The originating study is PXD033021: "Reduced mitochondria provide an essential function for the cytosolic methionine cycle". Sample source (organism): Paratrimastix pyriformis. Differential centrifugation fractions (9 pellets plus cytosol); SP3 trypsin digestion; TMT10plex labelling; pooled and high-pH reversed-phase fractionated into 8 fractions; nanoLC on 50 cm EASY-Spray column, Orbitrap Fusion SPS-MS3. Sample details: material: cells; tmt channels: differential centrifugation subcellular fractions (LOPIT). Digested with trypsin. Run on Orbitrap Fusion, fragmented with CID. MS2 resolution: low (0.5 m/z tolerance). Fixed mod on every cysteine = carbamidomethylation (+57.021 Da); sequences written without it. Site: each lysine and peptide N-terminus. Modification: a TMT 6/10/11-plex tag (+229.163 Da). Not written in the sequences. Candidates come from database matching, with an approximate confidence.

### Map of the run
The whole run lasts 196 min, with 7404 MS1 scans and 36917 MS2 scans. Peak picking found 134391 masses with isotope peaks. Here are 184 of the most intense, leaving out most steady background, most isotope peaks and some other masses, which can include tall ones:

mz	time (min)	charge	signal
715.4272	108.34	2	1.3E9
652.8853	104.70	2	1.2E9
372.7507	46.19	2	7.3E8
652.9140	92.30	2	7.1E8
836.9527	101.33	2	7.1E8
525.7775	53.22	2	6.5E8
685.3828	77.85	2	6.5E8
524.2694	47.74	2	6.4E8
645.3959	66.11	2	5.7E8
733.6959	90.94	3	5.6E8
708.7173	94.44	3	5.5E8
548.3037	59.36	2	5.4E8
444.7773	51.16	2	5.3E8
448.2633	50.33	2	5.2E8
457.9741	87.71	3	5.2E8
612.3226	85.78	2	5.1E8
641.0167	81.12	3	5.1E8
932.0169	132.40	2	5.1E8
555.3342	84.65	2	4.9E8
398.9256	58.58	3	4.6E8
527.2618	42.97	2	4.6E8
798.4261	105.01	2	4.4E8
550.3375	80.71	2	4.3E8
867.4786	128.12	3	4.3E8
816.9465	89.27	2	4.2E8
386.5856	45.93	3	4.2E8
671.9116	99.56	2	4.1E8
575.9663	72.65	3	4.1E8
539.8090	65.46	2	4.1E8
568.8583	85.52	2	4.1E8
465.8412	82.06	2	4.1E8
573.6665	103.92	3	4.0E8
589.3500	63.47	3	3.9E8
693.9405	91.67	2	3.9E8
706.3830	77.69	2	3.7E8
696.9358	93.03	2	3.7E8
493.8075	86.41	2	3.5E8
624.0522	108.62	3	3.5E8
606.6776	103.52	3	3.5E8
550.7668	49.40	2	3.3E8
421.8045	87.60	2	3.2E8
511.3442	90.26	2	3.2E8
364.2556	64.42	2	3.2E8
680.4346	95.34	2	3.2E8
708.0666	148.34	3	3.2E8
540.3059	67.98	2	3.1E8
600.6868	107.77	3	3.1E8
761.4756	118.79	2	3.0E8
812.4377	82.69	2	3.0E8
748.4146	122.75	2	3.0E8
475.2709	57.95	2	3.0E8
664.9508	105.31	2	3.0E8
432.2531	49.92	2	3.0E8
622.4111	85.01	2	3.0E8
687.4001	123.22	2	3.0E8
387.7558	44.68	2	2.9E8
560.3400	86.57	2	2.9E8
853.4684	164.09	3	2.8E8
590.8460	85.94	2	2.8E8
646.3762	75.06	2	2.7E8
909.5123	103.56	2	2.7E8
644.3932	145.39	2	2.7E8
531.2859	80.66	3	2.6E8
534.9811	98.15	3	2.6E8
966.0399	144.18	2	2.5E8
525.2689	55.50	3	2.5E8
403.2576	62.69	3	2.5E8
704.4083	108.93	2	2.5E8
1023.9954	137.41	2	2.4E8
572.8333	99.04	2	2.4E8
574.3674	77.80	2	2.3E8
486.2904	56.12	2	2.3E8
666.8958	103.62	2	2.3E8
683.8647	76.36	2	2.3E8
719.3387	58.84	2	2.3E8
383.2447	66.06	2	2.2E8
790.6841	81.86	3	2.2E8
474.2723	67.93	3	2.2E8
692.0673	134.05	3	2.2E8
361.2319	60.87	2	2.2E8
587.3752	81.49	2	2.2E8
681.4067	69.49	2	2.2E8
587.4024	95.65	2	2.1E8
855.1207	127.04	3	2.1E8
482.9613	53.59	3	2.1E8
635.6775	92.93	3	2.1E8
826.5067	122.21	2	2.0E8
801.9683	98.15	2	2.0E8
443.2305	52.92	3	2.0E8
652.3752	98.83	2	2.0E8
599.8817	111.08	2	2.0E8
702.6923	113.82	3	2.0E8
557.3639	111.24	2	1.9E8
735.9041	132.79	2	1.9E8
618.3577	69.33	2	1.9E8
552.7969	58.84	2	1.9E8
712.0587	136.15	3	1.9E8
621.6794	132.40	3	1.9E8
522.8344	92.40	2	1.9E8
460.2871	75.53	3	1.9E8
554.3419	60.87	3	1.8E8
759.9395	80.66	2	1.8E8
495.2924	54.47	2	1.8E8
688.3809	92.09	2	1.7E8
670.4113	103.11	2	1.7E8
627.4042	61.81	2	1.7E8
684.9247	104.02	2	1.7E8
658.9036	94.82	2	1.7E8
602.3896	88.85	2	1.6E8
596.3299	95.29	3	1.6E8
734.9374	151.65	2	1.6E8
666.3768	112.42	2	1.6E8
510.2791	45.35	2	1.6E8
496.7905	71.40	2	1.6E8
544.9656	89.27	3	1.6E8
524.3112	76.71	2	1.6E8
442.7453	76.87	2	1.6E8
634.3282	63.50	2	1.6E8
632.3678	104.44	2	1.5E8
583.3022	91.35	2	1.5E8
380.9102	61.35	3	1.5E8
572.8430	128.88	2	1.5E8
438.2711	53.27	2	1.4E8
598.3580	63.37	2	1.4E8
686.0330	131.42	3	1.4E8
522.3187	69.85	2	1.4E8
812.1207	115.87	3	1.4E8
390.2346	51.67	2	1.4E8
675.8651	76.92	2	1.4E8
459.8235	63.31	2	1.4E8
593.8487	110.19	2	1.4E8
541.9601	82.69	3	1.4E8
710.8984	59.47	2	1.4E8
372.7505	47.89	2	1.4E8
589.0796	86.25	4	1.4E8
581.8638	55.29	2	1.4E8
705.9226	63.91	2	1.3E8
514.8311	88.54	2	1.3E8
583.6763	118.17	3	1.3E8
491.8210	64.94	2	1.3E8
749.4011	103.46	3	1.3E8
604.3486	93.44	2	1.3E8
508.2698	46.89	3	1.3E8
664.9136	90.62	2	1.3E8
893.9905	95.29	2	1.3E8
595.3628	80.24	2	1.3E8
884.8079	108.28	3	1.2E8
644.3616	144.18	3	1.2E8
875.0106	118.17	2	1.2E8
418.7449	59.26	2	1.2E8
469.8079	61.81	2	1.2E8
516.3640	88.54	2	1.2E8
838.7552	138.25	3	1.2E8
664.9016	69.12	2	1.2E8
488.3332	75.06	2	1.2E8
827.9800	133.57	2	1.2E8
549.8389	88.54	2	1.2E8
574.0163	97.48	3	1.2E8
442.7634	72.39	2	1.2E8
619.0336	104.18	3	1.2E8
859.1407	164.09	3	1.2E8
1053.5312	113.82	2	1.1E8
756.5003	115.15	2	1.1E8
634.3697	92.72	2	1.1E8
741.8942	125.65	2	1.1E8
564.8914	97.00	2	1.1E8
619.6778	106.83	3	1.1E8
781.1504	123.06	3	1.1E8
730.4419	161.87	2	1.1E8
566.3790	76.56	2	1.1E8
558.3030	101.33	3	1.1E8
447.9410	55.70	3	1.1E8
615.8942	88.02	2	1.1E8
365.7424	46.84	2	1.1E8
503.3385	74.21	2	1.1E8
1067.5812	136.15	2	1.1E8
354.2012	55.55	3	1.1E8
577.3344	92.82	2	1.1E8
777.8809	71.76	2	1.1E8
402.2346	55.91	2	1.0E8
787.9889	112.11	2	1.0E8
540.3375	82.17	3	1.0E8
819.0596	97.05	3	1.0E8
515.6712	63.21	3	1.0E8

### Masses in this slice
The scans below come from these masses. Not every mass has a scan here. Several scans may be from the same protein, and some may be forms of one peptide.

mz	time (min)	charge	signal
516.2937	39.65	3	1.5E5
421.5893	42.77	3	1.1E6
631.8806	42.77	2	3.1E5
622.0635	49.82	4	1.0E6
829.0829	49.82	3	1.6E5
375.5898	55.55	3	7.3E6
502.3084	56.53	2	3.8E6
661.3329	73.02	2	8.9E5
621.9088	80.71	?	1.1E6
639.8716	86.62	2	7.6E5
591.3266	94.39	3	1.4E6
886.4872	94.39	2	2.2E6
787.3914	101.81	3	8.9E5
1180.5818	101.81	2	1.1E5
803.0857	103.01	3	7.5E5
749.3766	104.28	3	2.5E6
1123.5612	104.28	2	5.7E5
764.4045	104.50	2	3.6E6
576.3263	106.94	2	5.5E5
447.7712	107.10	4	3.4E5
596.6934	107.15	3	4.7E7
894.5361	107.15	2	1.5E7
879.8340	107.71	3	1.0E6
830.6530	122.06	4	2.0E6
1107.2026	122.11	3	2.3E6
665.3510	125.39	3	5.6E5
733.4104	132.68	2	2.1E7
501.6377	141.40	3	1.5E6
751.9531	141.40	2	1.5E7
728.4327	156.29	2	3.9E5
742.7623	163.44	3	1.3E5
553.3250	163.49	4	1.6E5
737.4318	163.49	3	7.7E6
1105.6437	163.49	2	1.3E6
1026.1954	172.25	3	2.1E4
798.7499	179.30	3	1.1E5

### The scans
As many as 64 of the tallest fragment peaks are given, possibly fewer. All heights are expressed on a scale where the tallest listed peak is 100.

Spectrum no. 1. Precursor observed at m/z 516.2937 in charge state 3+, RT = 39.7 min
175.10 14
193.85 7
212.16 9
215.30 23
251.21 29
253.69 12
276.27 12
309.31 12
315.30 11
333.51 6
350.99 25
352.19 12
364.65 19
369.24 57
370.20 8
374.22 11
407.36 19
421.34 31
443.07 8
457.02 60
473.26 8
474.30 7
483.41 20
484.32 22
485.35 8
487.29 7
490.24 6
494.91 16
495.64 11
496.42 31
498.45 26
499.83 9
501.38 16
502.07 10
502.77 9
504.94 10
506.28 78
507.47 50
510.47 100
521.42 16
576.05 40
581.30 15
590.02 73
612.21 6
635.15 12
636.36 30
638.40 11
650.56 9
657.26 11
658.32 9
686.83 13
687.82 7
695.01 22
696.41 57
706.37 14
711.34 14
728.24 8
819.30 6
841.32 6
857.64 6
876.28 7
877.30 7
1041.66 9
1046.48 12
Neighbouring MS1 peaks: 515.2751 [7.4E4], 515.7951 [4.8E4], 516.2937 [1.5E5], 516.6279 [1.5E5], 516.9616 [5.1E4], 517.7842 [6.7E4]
Peptide: RDQVLAEHPPR, confident, 99%
Source protein: AMP-activated protein kinase glycogen-binding domain-containing protein (PAPYR_6562, A0ABQ8UGH8)
Ions assigned:
510.47: parent-H2O+++
506.28: y4
590.02: b8++
457.02: b6++
369.24: y3
421.34: b5++
251.21: b2++
484.32: b2-NH3
364.65: b4++
521.42: b7++
501.38: b2
706.37: y6
175.10: y1
711.34: b4-NH3
686.83: b10++
253.69: y4++
635.15: y5
1046.48: y9
315.30: b3++
638.40: b9++
1041.66: b7
473.26: a2
728.24: b4
485.35: b2-NH3 M+1
370.20: y3 M+1
193.85: b1++
841.32: b5
612.21: b3-NH3
819.30: y7

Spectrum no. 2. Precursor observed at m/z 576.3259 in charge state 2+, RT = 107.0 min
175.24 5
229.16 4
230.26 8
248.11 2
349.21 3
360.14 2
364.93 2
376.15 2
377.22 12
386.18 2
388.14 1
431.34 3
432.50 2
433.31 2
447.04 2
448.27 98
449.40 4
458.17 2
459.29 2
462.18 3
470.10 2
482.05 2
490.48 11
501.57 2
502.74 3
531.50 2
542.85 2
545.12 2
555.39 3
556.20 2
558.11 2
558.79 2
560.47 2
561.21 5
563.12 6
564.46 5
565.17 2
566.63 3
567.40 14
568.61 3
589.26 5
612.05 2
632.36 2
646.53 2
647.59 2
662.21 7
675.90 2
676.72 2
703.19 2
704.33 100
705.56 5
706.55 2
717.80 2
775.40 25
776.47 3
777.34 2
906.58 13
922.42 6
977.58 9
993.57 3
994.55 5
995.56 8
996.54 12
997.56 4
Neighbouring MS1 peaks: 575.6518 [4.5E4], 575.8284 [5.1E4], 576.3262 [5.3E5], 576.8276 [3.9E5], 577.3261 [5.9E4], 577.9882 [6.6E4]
Peptide: FLVDAMAR, confident, 99%
Source protein: Uncharacterized protein (PAPYR_5420, A0ABQ8UKE0)
Ions assigned:
704.33: b4
448.27: y4
775.40: y7 or b5
567.40: parent-H2O++
906.58: b6
377.22: y3 or b1
490.48: b2
977.58: b7
662.21: y6
563.12: y5
589.26: b3
175.24: y1
449.40: y4 M+1
229.16: y2-NH3
431.34: y4-NH3
349.21: a1
462.18: a2
360.14: y3-NH3
545.12: y5-H2O

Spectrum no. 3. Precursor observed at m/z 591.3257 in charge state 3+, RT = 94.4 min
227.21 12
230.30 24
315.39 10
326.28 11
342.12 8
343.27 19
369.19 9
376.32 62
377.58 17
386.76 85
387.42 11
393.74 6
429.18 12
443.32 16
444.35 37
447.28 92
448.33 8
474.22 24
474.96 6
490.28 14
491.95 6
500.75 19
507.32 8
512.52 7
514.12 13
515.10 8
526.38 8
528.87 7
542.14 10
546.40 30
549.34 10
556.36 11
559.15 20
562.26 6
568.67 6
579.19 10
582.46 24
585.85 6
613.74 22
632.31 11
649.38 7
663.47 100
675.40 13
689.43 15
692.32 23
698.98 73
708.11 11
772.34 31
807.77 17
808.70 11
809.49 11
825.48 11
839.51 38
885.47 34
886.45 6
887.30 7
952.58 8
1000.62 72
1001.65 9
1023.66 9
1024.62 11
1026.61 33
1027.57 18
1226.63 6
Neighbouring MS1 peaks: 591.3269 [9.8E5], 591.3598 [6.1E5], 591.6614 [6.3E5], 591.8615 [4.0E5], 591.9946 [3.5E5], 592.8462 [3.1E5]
Peptide: ELCGPVDPEVAK, confident, 99%
Source protein: Nucleoside diphosphate kinase 7 (PAPYR_830, A0ABQ8UVA2)
Ions assigned:
663.47: b10++
447.28: y2
386.76: y5++
698.98: b11++
1000.62: b7
376.32: y1
444.35: a2 or y6++
885.47: b6
772.34: y5
546.40: y3
613.74: b9++
500.75: b7++
443.32: b6++
689.43: b4
675.40: y4
632.31: b3
549.34: b8++
1001.65: b7 M+1
448.33: y2 M+1
886.45: b6 M+1
393.74: b5++
491.95: b7-H2O++
1226.63: b9

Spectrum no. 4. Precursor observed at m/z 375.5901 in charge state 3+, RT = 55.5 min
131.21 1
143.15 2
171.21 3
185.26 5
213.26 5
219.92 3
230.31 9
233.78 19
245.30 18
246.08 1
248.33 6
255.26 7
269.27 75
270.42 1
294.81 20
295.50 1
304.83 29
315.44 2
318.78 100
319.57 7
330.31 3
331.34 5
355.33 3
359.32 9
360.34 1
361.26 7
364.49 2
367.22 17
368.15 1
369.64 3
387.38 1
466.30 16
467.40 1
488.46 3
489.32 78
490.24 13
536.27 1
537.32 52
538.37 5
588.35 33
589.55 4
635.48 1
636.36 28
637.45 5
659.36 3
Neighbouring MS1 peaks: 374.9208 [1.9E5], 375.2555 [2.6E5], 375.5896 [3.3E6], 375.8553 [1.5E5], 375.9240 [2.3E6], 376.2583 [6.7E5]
Peptide: no reliable match

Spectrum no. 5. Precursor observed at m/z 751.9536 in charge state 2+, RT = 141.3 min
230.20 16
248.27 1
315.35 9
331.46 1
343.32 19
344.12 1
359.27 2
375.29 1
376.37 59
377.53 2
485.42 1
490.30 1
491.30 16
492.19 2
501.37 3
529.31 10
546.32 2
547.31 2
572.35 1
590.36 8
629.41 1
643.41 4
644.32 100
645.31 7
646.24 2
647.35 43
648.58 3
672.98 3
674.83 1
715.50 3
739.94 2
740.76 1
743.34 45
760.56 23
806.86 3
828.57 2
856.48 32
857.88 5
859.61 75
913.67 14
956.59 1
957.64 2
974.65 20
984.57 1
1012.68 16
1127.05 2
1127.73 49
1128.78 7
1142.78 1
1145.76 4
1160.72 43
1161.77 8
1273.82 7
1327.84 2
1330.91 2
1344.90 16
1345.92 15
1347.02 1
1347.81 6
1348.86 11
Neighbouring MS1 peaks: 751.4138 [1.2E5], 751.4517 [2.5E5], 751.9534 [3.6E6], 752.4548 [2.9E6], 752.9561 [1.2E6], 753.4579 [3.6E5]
Peptide: IWDVLGVDK, confident, 99%
Source protein: MFS transporter (PAPYR_7197, A0ABQ8UI42)
Ions assigned:
644.32: b3
859.61: y6
376.37: y1
1127.73: b8
743.34: parent-H2O++
647.35: y4
1160.72: y8
856.48: b5
760.56: y5
974.65: y7
343.32: b1
491.30: y2
1012.68: b7
913.67: b6
529.31: b2
315.35: a1
1161.77: y8 M+1
590.36: y3
1128.78: b8 M+1
645.31: b3 M+1
501.37: a2
715.50: a4
377.53: y1 M+1
492.19: y2 M+1

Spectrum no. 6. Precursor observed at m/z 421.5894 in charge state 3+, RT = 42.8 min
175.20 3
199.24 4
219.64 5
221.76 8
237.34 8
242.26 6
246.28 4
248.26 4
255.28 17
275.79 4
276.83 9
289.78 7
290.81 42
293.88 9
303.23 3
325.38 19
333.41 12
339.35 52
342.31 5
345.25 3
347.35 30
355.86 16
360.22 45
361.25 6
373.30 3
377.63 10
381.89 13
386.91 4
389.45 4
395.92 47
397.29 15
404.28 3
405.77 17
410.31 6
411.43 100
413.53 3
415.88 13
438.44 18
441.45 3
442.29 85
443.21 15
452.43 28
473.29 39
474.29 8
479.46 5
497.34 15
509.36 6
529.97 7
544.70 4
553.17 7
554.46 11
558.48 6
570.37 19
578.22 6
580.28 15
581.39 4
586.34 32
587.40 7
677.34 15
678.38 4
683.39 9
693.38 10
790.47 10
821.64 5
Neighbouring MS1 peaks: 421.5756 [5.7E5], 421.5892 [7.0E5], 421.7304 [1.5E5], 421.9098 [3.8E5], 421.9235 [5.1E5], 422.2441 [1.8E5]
Peptide: AHAALQPVAR, confident, 99%
Source protein: UBA domain-containing protein (PAPYR_6533, A0ABQ8UF44)
Ions assigned:
411.43: b6++
442.29: y4
290.81: b4++
347.35: b5++
570.37: y5
438.44: b2
255.28: b3++
443.21: y4 M+1
580.28: b4
415.88: parent-H2O+++
693.38: b5
377.63: y7++
683.39: y6
221.76: y4++
410.31: a2
821.64: b6
342.31: y6++
581.39: b4 M+1
246.28: y2
413.53: y8++
175.20: y1
345.25: y3

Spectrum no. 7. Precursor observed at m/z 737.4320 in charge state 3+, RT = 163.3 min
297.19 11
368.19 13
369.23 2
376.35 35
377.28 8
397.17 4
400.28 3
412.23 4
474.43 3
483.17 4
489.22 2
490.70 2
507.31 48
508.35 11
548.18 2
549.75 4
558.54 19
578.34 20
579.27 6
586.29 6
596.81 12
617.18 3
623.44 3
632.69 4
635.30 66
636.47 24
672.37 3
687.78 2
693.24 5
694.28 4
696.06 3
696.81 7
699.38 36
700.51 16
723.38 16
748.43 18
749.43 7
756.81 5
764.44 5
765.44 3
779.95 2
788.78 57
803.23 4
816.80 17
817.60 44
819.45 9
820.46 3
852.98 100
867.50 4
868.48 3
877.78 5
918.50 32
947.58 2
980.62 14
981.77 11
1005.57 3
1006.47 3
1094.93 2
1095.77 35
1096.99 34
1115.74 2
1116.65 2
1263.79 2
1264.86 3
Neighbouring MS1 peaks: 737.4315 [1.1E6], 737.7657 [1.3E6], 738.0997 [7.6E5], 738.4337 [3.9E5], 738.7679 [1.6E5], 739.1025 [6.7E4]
Peptide: AVWIPALDPAQALGAMK, confident, 99%
Source protein: AMP-activated protein kinase glycogen-binding domain-containing protein (PAPYR_6562, A0ABQ8UGH8)
Ions assigned:
852.98: b15++
635.30: y4
788.78: b13++
507.31: y2
699.38: b4
376.35: y1
1095.77: b8
918.50: b16++
636.47: y4 M+1
578.34: y3
558.54: y9++
748.43: y5
816.80: b14++
700.51: b4 M+1
723.38: b12-H2O++ or b12-NH3++
980.62: b7
596.81: b9++
508.35: y2 M+1
981.77: b7 M+1
819.45: y6
377.28: y1 M+1
749.43: y5 M+1
579.27: y3 M+1
586.29: b3
867.50: b6
820.46: y6 M+1
623.44: b10-H2O++
400.28: b2
672.37: y11++
474.43: y7++
1263.79: b10
947.58: y7
1115.74: y9
489.22: y2-H2O

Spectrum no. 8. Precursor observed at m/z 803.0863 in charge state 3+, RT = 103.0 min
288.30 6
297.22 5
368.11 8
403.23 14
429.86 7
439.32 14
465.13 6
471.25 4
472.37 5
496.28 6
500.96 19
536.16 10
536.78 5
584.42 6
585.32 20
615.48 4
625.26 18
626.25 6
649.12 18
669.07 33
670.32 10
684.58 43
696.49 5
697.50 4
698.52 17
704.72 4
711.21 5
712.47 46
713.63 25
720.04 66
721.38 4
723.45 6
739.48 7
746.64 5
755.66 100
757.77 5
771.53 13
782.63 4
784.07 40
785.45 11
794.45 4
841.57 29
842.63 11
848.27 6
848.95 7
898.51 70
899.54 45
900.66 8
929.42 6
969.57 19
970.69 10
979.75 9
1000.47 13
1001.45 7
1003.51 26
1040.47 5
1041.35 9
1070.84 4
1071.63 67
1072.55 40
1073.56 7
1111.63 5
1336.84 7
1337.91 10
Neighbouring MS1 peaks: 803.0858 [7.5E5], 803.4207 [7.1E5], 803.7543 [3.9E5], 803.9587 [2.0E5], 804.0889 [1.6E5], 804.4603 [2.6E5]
Peptide: EAQGADGAAAPGAAAAGEPLVDLR, confident, 99%
Source protein: Uncharacterized protein (PAPYR_5420, A0ABQ8UKE0)
Ions assigned:
755.66: b16++
898.51: y8
1071.63: b10
720.04: b15++
712.47: y6
899.54: y8 M+1
684.58: b14++
784.07: b17++
1072.55: b10 M+1
669.07: y14++
841.57: y7
1003.51: b21++
713.63: y6 M+1
500.96: b9++
969.57: y9
649.12: b13++
403.23: y3
1000.47: b9
842.63: y7 M+1
970.69: y9 M+1
1336.84: y14
1001.45: b9 M+1
288.30: y2
929.42: b8
1040.47: y10
1111.63: y11

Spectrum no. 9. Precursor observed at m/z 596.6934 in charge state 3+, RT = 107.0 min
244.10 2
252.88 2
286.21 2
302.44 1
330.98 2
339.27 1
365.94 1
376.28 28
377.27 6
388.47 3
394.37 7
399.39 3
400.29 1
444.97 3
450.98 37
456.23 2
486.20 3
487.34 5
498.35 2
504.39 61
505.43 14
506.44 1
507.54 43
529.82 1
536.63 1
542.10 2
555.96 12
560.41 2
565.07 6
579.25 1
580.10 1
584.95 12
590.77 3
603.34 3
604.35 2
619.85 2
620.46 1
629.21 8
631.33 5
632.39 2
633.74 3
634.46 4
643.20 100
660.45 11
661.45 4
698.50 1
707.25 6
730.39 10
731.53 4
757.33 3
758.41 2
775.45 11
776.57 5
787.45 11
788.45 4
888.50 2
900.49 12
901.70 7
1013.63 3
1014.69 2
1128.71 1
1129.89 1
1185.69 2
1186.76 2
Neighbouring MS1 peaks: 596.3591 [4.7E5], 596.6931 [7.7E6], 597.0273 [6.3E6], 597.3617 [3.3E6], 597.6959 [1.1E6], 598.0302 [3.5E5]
Peptide: ATGTAVGLLDGVQK, confident, 99%
Source protein: MFS transporter (PAPYR_7197, A0ABQ8UI42)
Ions assigned:
643.20: b12++
504.39: y2
507.54: b9++
450.98: b8++
376.28: y1
505.43: y2 M+1
555.96: b10-H2O++
900.49: b8
660.45: y4
775.45: y5
787.45: b7
730.39: b6
394.37: b7++
377.27: y1 M+1
565.07: b10++
776.57: y5 M+1
631.33: b5
487.34: y2-NH3
661.45: y4 M+1
788.45: b7 M+1
731.53: b6 M+1
590.77: parent-H2O+++
388.47: y5++
444.97: y6++
1013.63: b9
498.35: b9-H2O++
1014.69: b9 M+1
632.39: b5 M+1
1185.69: b11

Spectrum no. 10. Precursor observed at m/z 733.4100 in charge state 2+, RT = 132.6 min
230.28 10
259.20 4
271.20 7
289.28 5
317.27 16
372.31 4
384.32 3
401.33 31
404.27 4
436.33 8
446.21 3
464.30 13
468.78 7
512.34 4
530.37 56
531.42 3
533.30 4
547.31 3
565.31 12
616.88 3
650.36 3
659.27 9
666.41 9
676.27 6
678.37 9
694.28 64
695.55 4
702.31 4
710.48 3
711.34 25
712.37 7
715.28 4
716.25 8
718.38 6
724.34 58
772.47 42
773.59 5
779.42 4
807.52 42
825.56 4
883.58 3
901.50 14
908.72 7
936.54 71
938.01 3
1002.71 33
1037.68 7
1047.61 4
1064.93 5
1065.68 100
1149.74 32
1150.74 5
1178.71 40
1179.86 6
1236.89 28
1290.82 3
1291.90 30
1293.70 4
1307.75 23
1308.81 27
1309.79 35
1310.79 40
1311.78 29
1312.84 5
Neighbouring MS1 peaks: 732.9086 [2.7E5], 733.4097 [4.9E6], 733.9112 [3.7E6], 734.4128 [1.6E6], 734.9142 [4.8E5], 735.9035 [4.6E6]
Peptide: SFTEIEEILR, confident, 99%
Source protein: AMP-activated protein kinase glycogen-binding domain-containing protein (PAPYR_6562, A0ABQ8UGH8)
Ions assigned:
1065.68: b7
936.54: b6
694.28: b4
724.34: parent-H2O++
530.37: y4
772.47: y6
807.52: b5
1178.71: b8
1002.71: y8
1149.74: y9
401.33: y3
317.27: b1
901.50: y7
464.30: b2
565.31: b3
659.27: y5
666.41: a4
436.33: a2
271.20: y2-NH3
1037.68: a7
1179.86: b8 M+1
289.28: a1
773.59: y6 M+1
1047.61: b7-H2O
512.34: y4-H2O
883.58: y7-H2O
531.42: y4 M+1
446.21: b2-H2O
384.32: y3-NH3
547.31: b3-H2O

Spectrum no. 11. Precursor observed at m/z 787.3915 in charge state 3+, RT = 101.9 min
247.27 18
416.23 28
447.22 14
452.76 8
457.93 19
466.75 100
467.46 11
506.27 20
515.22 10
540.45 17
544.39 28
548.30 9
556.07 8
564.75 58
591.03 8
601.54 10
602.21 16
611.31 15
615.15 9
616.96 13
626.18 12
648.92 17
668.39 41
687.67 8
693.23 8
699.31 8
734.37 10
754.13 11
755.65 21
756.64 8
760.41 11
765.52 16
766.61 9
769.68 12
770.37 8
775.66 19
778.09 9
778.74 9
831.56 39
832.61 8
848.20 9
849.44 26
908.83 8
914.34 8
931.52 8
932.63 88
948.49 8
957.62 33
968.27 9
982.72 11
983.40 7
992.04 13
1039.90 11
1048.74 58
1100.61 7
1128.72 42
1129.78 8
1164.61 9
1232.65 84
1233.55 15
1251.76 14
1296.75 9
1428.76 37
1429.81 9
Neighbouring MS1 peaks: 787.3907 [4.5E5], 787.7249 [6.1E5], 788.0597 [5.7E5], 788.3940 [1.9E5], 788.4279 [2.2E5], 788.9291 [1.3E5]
Peptide: APAAAGYTPVPASENADTSINN, confident, 99%
Source protein: MFS transporter (PAPYR_7197, A0ABQ8UI42)
Ions assigned:
932.63: b8
1232.65: y12
1048.74: b20-H2O++
1128.72: b10
668.39: b6
831.56: b7
1428.76: y14
957.62: b18++
849.44: b16++
247.27: y2
648.92: b12++
540.45: b4
1233.55: y12 M+1
447.22: y4
992.04: b19-H2O++
734.37: y7
1296.75: b12
1429.81: y14 M+1
548.30: y5
1129.78: b10 M+1
832.61: b7 M+1
948.49: b18-H2O++
1100.61: a10

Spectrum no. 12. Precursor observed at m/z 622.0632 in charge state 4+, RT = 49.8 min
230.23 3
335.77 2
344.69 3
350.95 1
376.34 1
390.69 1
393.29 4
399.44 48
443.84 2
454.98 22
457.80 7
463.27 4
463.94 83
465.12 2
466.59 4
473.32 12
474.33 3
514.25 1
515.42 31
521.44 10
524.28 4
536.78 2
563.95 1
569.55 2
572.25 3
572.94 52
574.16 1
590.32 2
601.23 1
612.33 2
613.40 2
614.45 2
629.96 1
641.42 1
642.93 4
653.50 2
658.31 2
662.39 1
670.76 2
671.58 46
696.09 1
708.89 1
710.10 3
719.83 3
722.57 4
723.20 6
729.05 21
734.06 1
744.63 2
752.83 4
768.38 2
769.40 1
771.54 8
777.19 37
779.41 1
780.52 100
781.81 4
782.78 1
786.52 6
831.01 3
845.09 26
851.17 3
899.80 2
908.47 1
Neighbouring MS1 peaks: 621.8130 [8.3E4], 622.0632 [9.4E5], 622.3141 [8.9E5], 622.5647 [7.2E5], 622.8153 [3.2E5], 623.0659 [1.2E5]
Peptide: GIGGRDEDDGGGEDEPARPK, confident, 99%
Source protein: WASH complex subunit 1 (PAPYR_2012, A0ABQ8UQK8)
Ions assigned:
780.52: b14++
463.94: y6++
572.94: b9++
399.44: y5++
671.58: y11++
515.42: b8++
845.09: b15++
729.05: y12++
473.32: y2
521.44: y7++
457.80: b7++
786.52: y13++
642.93: y10++
393.29: b6++
474.33: y2 M+1
851.17: y14++
614.45: y9++
335.77: b5++

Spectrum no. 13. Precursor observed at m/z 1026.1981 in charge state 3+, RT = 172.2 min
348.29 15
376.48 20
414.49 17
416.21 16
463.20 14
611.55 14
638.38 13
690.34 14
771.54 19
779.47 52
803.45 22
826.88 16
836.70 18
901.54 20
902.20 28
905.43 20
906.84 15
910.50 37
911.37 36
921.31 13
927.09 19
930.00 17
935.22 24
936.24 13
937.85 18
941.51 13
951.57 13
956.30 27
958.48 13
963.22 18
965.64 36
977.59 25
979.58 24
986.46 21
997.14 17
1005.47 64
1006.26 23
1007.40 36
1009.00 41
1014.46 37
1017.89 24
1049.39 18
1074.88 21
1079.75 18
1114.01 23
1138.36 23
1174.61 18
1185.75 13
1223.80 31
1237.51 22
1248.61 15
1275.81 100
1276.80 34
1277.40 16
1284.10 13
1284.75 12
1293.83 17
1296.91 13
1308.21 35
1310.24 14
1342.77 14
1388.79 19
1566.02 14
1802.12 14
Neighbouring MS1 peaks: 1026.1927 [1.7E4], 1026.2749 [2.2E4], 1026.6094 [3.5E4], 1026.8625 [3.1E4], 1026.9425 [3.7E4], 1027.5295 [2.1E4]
Peptide: not identified

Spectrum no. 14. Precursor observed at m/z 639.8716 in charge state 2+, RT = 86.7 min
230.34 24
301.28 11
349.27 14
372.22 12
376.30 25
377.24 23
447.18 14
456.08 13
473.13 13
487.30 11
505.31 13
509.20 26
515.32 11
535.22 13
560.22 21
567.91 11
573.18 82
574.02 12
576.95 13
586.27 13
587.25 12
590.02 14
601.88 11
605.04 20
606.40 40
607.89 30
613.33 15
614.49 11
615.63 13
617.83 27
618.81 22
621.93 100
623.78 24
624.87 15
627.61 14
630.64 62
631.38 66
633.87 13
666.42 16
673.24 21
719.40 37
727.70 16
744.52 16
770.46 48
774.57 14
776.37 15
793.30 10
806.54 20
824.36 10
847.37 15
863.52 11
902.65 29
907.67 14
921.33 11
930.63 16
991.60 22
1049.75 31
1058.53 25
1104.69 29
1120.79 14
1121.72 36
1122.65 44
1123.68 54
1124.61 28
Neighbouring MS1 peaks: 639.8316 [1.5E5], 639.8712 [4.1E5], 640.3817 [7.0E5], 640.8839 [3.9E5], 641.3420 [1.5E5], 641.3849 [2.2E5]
Peptide: FQTLSGQLR, confident, 99%
Source protein: DNA polymerase delta small subunit (PAPYR_3995, A0ABQ8UT57)
Ions assigned:
630.64: parent-H2O++
606.40: b3
719.40: b4
1104.69: b8
902.65: y8
377.24: b1
991.60: b7
560.22: y5
806.54: b5
774.57: y7
349.27: a1
505.31: b2
487.30: b2-H2O
863.52: b6

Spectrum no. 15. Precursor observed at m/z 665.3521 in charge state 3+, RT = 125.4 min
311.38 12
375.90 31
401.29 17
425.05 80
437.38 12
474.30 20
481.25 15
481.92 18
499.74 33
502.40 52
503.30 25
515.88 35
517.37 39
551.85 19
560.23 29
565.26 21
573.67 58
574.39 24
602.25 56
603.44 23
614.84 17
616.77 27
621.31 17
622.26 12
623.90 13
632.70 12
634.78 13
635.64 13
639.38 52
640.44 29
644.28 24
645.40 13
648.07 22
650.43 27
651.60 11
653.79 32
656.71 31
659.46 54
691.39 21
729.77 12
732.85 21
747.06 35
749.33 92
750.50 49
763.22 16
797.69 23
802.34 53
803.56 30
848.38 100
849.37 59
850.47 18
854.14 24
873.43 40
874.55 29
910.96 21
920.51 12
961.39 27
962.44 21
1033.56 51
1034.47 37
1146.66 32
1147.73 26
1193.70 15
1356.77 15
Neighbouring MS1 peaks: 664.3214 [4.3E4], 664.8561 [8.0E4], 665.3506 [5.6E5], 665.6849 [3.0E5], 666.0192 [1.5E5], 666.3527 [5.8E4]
Peptide: EDQFVLCAYHTLLR, confident, 99%
Source protein: Uncharacterized protein (PAPYR_5420, A0ABQ8UKE0)
Ions assigned:
848.38: b5
749.33: b4
849.37: b5 M+1
573.67: y9++
602.25: b3
659.46: parent-H2O+++
802.34: y6
502.40: y4
639.38: y5
1033.56: y8
750.50: b4 M+1
873.43: y7
517.37: y8++
1034.47: y8 M+1
747.06: b10++
1146.66: y9
874.55: y7 M+1
961.39: b6
1147.73: y9 M+1
854.14: b12++
603.44: b3 M+1
797.69: b11++
910.96: b13++
962.44: b6 M+1
474.30: b2
401.29: y3
621.31: y5-H2O
437.38: y7++

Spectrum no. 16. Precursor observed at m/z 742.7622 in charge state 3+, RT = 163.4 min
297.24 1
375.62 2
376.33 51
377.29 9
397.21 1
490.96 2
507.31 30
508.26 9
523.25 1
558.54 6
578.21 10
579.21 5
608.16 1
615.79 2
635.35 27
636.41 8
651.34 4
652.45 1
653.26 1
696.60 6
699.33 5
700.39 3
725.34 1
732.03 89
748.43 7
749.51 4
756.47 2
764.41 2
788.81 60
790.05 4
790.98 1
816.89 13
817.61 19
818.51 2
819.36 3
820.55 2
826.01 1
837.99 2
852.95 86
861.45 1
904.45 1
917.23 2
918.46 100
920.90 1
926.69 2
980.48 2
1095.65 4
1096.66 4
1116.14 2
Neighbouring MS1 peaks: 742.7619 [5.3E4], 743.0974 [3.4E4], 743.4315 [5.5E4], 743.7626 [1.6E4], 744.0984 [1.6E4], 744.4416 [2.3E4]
Against scan 7, this peptide measures about 15.99 Da heavier. Shared peaks include that scan's b4, b8, b13++, b14++, b15++ and y1. Moved by the same mass: that scan's y4 to 651.34.
Peptide: AVWIPALDPAQALGAM(ox)K, fairly confident, 90%
Source protein: AMP-activated protein kinase glycogen-binding domain-containing protein (PAPYR_6562, A0ABQ8UGH8)
Ions assigned:
732.03: b12++
852.95: b15++
788.81: b13++
376.33: y1
816.89: b14++
377.29: y1 M+1
696.60: b11++
699.33: b4
651.34: y4
1095.65: b8
652.45: y4 M+1

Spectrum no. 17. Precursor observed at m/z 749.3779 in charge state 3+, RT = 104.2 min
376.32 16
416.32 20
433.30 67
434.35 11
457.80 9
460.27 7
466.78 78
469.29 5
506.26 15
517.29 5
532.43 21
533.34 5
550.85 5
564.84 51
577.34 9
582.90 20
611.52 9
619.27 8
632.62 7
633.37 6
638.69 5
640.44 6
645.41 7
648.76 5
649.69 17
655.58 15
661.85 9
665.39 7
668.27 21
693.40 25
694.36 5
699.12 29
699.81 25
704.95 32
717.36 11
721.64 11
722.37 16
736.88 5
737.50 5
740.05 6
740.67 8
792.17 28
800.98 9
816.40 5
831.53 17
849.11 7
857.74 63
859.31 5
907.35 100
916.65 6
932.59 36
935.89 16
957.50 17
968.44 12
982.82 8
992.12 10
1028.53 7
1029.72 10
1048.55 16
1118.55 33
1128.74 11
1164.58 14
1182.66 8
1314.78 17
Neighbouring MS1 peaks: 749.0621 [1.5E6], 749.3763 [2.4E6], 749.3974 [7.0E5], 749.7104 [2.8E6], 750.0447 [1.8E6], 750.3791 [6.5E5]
Against scan 11, the neutral mass is about 114.04 Da lighter. The peaks in common include that scan's b7, b8, b10 and b18++. Moved by the same mass: that scan's y12 to 1118.55 (y11 here), y14 to 1314.78 (y13 here).
Peptide: APAAAGYTPVPASENADTSIN, fairly confident, 90%
Source protein: MFS transporter (PAPYR_7197, A0ABQ8UI42)
Ions assigned:
907.35: b17++
466.78: b8++
564.84: b10++
932.59: b8
1118.55: y11
416.32: y4-H2O or b7++
957.50: b18++
1314.78: y13
831.53: b7
1048.55: b20-H2O++
717.36: y7-NH3
1128.74: b10
1029.72: b9
992.12: b19-H2O++
611.52: b5
550.85: y11-H2O++
469.29: b3

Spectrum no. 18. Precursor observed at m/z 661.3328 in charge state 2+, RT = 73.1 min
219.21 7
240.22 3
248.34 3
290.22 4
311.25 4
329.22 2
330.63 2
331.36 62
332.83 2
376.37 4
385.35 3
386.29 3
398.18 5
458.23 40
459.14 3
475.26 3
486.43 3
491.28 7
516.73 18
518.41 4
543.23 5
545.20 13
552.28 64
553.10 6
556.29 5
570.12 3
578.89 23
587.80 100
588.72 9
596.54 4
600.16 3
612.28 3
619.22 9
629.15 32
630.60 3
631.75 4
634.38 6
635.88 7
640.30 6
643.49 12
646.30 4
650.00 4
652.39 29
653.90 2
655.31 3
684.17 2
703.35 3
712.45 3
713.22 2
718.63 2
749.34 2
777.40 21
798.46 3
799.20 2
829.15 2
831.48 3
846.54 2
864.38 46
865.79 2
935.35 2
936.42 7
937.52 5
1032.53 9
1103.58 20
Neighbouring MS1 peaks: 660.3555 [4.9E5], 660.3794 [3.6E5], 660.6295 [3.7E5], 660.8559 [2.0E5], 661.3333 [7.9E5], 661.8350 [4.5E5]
Peptide: NFQGTSPAAAE, confident, 99%
Source protein: MFS transporter (PAPYR_7197, A0ABQ8UI42)
Ions assigned:
864.38: b6
458.23: y5
652.39: parent-H2O++
777.40: b5
1103.58: b9
545.20: y6
1032.53: b8
619.22: b3
219.21: y2
491.28: b2
646.30: y7
290.22: y3
703.35: y8
459.14: y5 M+1
831.48: y9

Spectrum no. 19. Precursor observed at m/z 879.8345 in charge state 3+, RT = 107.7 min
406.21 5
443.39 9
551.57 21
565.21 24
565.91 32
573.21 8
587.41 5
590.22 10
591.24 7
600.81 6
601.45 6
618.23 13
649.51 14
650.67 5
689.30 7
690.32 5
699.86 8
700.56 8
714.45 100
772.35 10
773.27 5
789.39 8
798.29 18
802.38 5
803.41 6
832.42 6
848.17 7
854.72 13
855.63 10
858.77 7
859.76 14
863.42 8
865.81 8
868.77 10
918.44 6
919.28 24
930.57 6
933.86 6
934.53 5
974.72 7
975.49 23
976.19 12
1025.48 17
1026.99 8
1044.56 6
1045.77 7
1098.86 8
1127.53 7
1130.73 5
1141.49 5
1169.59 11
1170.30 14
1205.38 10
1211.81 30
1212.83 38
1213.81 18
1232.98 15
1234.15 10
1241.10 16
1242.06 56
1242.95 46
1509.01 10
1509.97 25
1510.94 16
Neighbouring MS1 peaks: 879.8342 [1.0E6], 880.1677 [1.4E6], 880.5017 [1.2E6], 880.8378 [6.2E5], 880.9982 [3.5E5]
Peptide: AGGTAANKPAEPALQIVFGPGGR, confident, 99%
Source protein: Uncharacterized protein (PAPYR_5420, A0ABQ8UKE0)
Ions assigned:
1211.81: y12
565.21: b8++
975.49: b16++
798.29: b13++
649.51: b10++
854.72: b14++
1169.59: y22++
772.35: b7
1509.01: y15
590.22: y6
443.39: y5
573.21: y6-NH3
689.30: y7
930.57: y9
933.86: y16++
918.44: b15++
587.41: b5
802.38: y8
773.27: b7 M+1

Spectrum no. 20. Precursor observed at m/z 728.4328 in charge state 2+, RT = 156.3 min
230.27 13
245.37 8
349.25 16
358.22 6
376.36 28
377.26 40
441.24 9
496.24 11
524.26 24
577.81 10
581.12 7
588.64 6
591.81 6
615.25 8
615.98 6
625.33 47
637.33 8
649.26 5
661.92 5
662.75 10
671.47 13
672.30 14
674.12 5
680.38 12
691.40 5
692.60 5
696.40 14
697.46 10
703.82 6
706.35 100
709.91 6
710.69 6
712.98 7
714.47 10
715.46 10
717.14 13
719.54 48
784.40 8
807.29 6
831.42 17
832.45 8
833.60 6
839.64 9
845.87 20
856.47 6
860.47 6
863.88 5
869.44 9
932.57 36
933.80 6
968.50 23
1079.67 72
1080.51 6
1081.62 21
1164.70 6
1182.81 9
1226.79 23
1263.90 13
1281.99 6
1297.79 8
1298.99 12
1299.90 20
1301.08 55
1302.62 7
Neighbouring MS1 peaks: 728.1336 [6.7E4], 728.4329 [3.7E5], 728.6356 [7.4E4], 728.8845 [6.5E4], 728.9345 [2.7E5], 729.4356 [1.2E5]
Peptide: FFTVPFLTVR, confident, 99%
Source protein: Uncharacterized protein (PAPYR_5420, A0ABQ8UKE0)
Ions assigned:
706.35: b4-H2O
1079.67: y9
719.54: parent-H2O++
625.33: b3
377.26: b1
932.57: y8
524.26: b2
968.50: b6
1081.62: b7
831.42: y7
349.25: a1
696.40: a4
496.24: a2
714.47: y6-H2O
1182.81: b8
832.45: y7 M+1
358.22: y3-NH3
1164.70: b8-H2O
1080.51: y9 M+1

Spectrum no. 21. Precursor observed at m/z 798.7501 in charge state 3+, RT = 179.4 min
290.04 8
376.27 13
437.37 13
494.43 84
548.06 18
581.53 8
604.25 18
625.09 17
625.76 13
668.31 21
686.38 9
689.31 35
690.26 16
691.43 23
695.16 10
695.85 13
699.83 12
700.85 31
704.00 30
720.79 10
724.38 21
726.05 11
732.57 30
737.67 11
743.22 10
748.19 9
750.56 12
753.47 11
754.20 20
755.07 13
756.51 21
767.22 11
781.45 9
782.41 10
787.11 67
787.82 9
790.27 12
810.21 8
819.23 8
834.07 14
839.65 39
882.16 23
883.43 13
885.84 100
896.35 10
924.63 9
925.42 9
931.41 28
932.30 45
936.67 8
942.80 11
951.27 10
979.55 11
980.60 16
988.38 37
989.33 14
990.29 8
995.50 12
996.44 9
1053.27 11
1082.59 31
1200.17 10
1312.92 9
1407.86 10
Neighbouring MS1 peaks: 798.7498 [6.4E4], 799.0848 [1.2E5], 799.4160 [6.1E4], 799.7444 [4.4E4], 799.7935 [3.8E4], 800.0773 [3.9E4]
Peptide: GFLAALEGPLNSLQEMGFDR, confident, 99%
Source protein: UBA domain-containing protein (PAPYR_6533, A0ABQ8UF44)
Ions assigned:
885.84: b15++
988.38: b8
689.31: b5
1082.59: y9
700.85: b12++
732.57: y13++
704.00: y12++
931.41: b7
882.16: y7
691.43: b12-H2O++
754.20: y6
625.09: y5
690.26: b5 M+1
989.33: b8 M+1
995.50: y8
979.55: b17++
1053.27: b18++
951.27: b16++
924.63: y17++
996.44: y8 M+1
290.04: y2

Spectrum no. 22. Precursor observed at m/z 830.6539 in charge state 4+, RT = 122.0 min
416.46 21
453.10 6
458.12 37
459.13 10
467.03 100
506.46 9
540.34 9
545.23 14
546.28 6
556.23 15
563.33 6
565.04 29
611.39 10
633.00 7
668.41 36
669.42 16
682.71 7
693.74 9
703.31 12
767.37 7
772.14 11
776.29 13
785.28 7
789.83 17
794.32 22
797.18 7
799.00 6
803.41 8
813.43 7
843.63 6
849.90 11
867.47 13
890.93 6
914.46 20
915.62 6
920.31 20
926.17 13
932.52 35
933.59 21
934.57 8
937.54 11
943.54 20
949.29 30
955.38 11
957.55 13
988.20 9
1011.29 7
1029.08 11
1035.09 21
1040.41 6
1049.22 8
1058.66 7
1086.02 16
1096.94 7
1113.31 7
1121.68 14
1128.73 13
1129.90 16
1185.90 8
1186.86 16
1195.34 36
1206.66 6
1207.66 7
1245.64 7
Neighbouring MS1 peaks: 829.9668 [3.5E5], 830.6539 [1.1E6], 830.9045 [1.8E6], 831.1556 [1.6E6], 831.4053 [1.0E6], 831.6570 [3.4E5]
Compared with scan 11, this peptide measures about 959.43 Da heavier. Recurring here: that scan's b4, b6, b8, b10, b16++ and b18++. Moved by the same mass: scan 11's y2 to 1206.66 (y12 here).
Peptide: APAAAGYTPVPASENADTSINNFQGTSPAAAE, fairly confident, 90%
Source protein: MFS transporter (PAPYR_7197, A0ABQ8UI42)
Ions assigned:
467.03: b8++
458.12: y5
668.41: b6
932.52: b8
933.59: b8 M+1
914.46: b8-H2O
669.42: b6 M+1
545.23: y6
1128.73: b10
957.55: b18++
703.31: y8
849.90: b16++
611.39: b5
459.13: y5 M+1
540.34: b4
1207.66: b11-H2O
1206.66: y12
546.28: y6 M+1
915.62: b8-H2O M+1

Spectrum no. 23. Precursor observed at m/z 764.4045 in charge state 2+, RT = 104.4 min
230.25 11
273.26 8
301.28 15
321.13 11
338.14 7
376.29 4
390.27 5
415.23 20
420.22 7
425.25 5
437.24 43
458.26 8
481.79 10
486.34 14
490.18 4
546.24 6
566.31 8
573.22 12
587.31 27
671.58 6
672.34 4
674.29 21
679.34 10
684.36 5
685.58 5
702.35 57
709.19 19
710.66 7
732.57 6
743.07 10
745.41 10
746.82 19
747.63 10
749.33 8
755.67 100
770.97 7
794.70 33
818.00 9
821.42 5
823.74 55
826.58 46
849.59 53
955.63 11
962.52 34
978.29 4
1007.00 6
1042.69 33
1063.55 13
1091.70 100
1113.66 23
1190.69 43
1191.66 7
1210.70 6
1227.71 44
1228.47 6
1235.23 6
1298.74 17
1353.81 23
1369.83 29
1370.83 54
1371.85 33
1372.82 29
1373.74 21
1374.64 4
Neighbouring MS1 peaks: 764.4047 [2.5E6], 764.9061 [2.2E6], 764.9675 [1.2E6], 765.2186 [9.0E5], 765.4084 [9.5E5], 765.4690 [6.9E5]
Peptide: ANASEFLEVYR, confident, 99%
Source protein: Nucleoside diphosphate kinase 7 (PAPYR_830, A0ABQ8UVA2)
Ions assigned:
755.67: parent-H2O++
1091.70: b8
702.35: b5
849.59: b6
826.58: y6
1227.71: y10
437.24: y3
1190.69: b9
962.52: b7
1042.69: y8
1353.81: b10
1113.66: y9
415.23: b2
301.28: b1
486.34: b3
573.22: b4
955.63: y7
321.13: y2-NH3
679.34: y5
273.26: a1
458.26: a3
566.31: y4
338.14: y2
420.22: y3-NH3
1191.66: b9 M+1
1210.70: y10-NH3
684.36: b5-H2O

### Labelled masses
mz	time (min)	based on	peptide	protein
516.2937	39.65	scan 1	RDQVLAEHPPR	AMP-activated protein kinase glycogen-binding domain-containing protein (A0ABQ8UGH8)
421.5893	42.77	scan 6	AHAALQPVAR	UBA domain-containing protein (A0ABQ8UF44)
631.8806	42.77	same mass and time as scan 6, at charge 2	AHAALQPVAR	UBA domain-containing protein (A0ABQ8UF44)
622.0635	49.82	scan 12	GIGGRDEDDGGGEDEPARPK	WASH complex subunit 1 (A0ABQ8UQK8)
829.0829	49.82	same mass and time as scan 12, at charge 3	GIGGRDEDDGGGEDEPARPK	WASH complex subunit 1 (A0ABQ8UQK8)
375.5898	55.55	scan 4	unassigned	-
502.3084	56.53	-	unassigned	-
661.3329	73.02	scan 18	NFQGTSPAAAE	MFS transporter (A0ABQ8UI42)
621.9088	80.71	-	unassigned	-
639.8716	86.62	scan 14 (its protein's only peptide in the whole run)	FQTLSGQLR	DNA polymerase delta small subunit (A0ABQ8UT57) (rests on one peptide)
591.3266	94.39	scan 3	ELCGPVDPEVAK	Nucleoside diphosphate kinase 7 (A0ABQ8UVA2)
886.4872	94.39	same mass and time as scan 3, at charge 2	ELCGPVDPEVAK	Nucleoside diphosphate kinase 7 (A0ABQ8UVA2)
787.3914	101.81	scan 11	APAAAGYTPVPASENADTSINN	MFS transporter (A0ABQ8UI42)
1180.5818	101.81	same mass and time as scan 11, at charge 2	APAAAGYTPVPASENADTSINN	MFS transporter (A0ABQ8UI42)
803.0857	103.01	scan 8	EAQGADGAAAPGAAAAGEPLVDLR	Uncharacterized protein (A0ABQ8UKE0)
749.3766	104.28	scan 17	APAAAGYTPVPASENADTSIN	MFS transporter (A0ABQ8UI42)
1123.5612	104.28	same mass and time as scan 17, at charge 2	APAAAGYTPVPASENADTSIN	MFS transporter (A0ABQ8UI42)
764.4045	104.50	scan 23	ANASEFLEVYR	Nucleoside diphosphate kinase 7 (A0ABQ8UVA2)
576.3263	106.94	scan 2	FLVDAMAR	Uncharacterized protein (A0ABQ8UKE0)
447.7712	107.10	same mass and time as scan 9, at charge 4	ATGTAVGLLDGVQK	MFS transporter (A0ABQ8UI42)
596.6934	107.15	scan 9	ATGTAVGLLDGVQK	MFS transporter (A0ABQ8UI42)
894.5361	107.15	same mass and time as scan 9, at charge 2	ATGTAVGLLDGVQK	MFS transporter (A0ABQ8UI42)
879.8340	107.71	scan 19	AGGTAANKPAEPALQIVFGPGGR	Uncharacterized protein (A0ABQ8UKE0)
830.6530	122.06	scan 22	APAAAGYTPVPASENADTSINNFQGTSPAAAE	MFS transporter (A0ABQ8UI42)
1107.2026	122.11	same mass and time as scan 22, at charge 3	APAAAGYTPVPASENADTSINNFQGTSPAAAE	MFS transporter (A0ABQ8UI42)
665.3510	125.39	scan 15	EDQFVLCAYHTLLR	Uncharacterized protein (A0ABQ8UKE0)
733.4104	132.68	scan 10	SFTEIEEILR	AMP-activated protein kinase glycogen-binding domain-containing protein (A0ABQ8UGH8)
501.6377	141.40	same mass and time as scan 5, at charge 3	IWDVLGVDK	MFS transporter (A0ABQ8UI42)
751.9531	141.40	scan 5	IWDVLGVDK	MFS transporter (A0ABQ8UI42)
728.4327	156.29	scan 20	FFTVPFLTVR	Uncharacterized protein (A0ABQ8UKE0)
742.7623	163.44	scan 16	AVWIPALDPAQALGAM(ox)K	AMP-activated protein kinase glycogen-binding domain-containing protein (A0ABQ8UGH8)
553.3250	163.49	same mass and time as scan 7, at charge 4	AVWIPALDPAQALGAMK	AMP-activated protein kinase glycogen-binding domain-containing protein (A0ABQ8UGH8)
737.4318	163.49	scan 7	AVWIPALDPAQALGAMK	AMP-activated protein kinase glycogen-binding domain-containing protein (A0ABQ8UGH8)
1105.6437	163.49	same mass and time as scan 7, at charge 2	AVWIPALDPAQALGAMK	AMP-activated protein kinase glycogen-binding domain-containing protein (A0ABQ8UGH8)
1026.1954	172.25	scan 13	unassigned	-
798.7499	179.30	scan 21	GFLAALEGPLNSLQEMGFDR	UBA domain-containing protein (A0ABQ8UF44)

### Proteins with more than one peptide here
- Scans 1, 7, 10 and 16: 3 peptides of AMP-activated protein kinase glycogen-binding domain-containing protein (PAPYR_6562, A0ABQ8UGH8). These scans cover residues 10-19, 110-120 and 133-149 of its 301 residues.
- Scans 2, 8, 15, 19 and 20: 5 peptides of Uncharacterized protein (PAPYR_5420, A0ABQ8UKE0). These scans cover residues 75-88, 305-338, 526-548 and 607-614 of its 720 residues.
- Scans 3 and 23: 2 peptides of Nucleoside diphosphate kinase 7 (PAPYR_830, A0ABQ8UVA2). These scans cover residues 280-290 and 324-335 of its 380 residues.
- Scans 5, 9, 11, 17, 18 and 22: 6 peptides of MFS transporter (PAPYR_7197, A0ABQ8UI42). These scans cover residues 91-99, 448-461 and 516-547 of its 547 residues.
- Scans 6 and 21: 2 peptides of UBA domain-containing protein (PAPYR_6533, A0ABQ8UF44). These scans cover residues 297-316 and 430-439 of its 552 residues.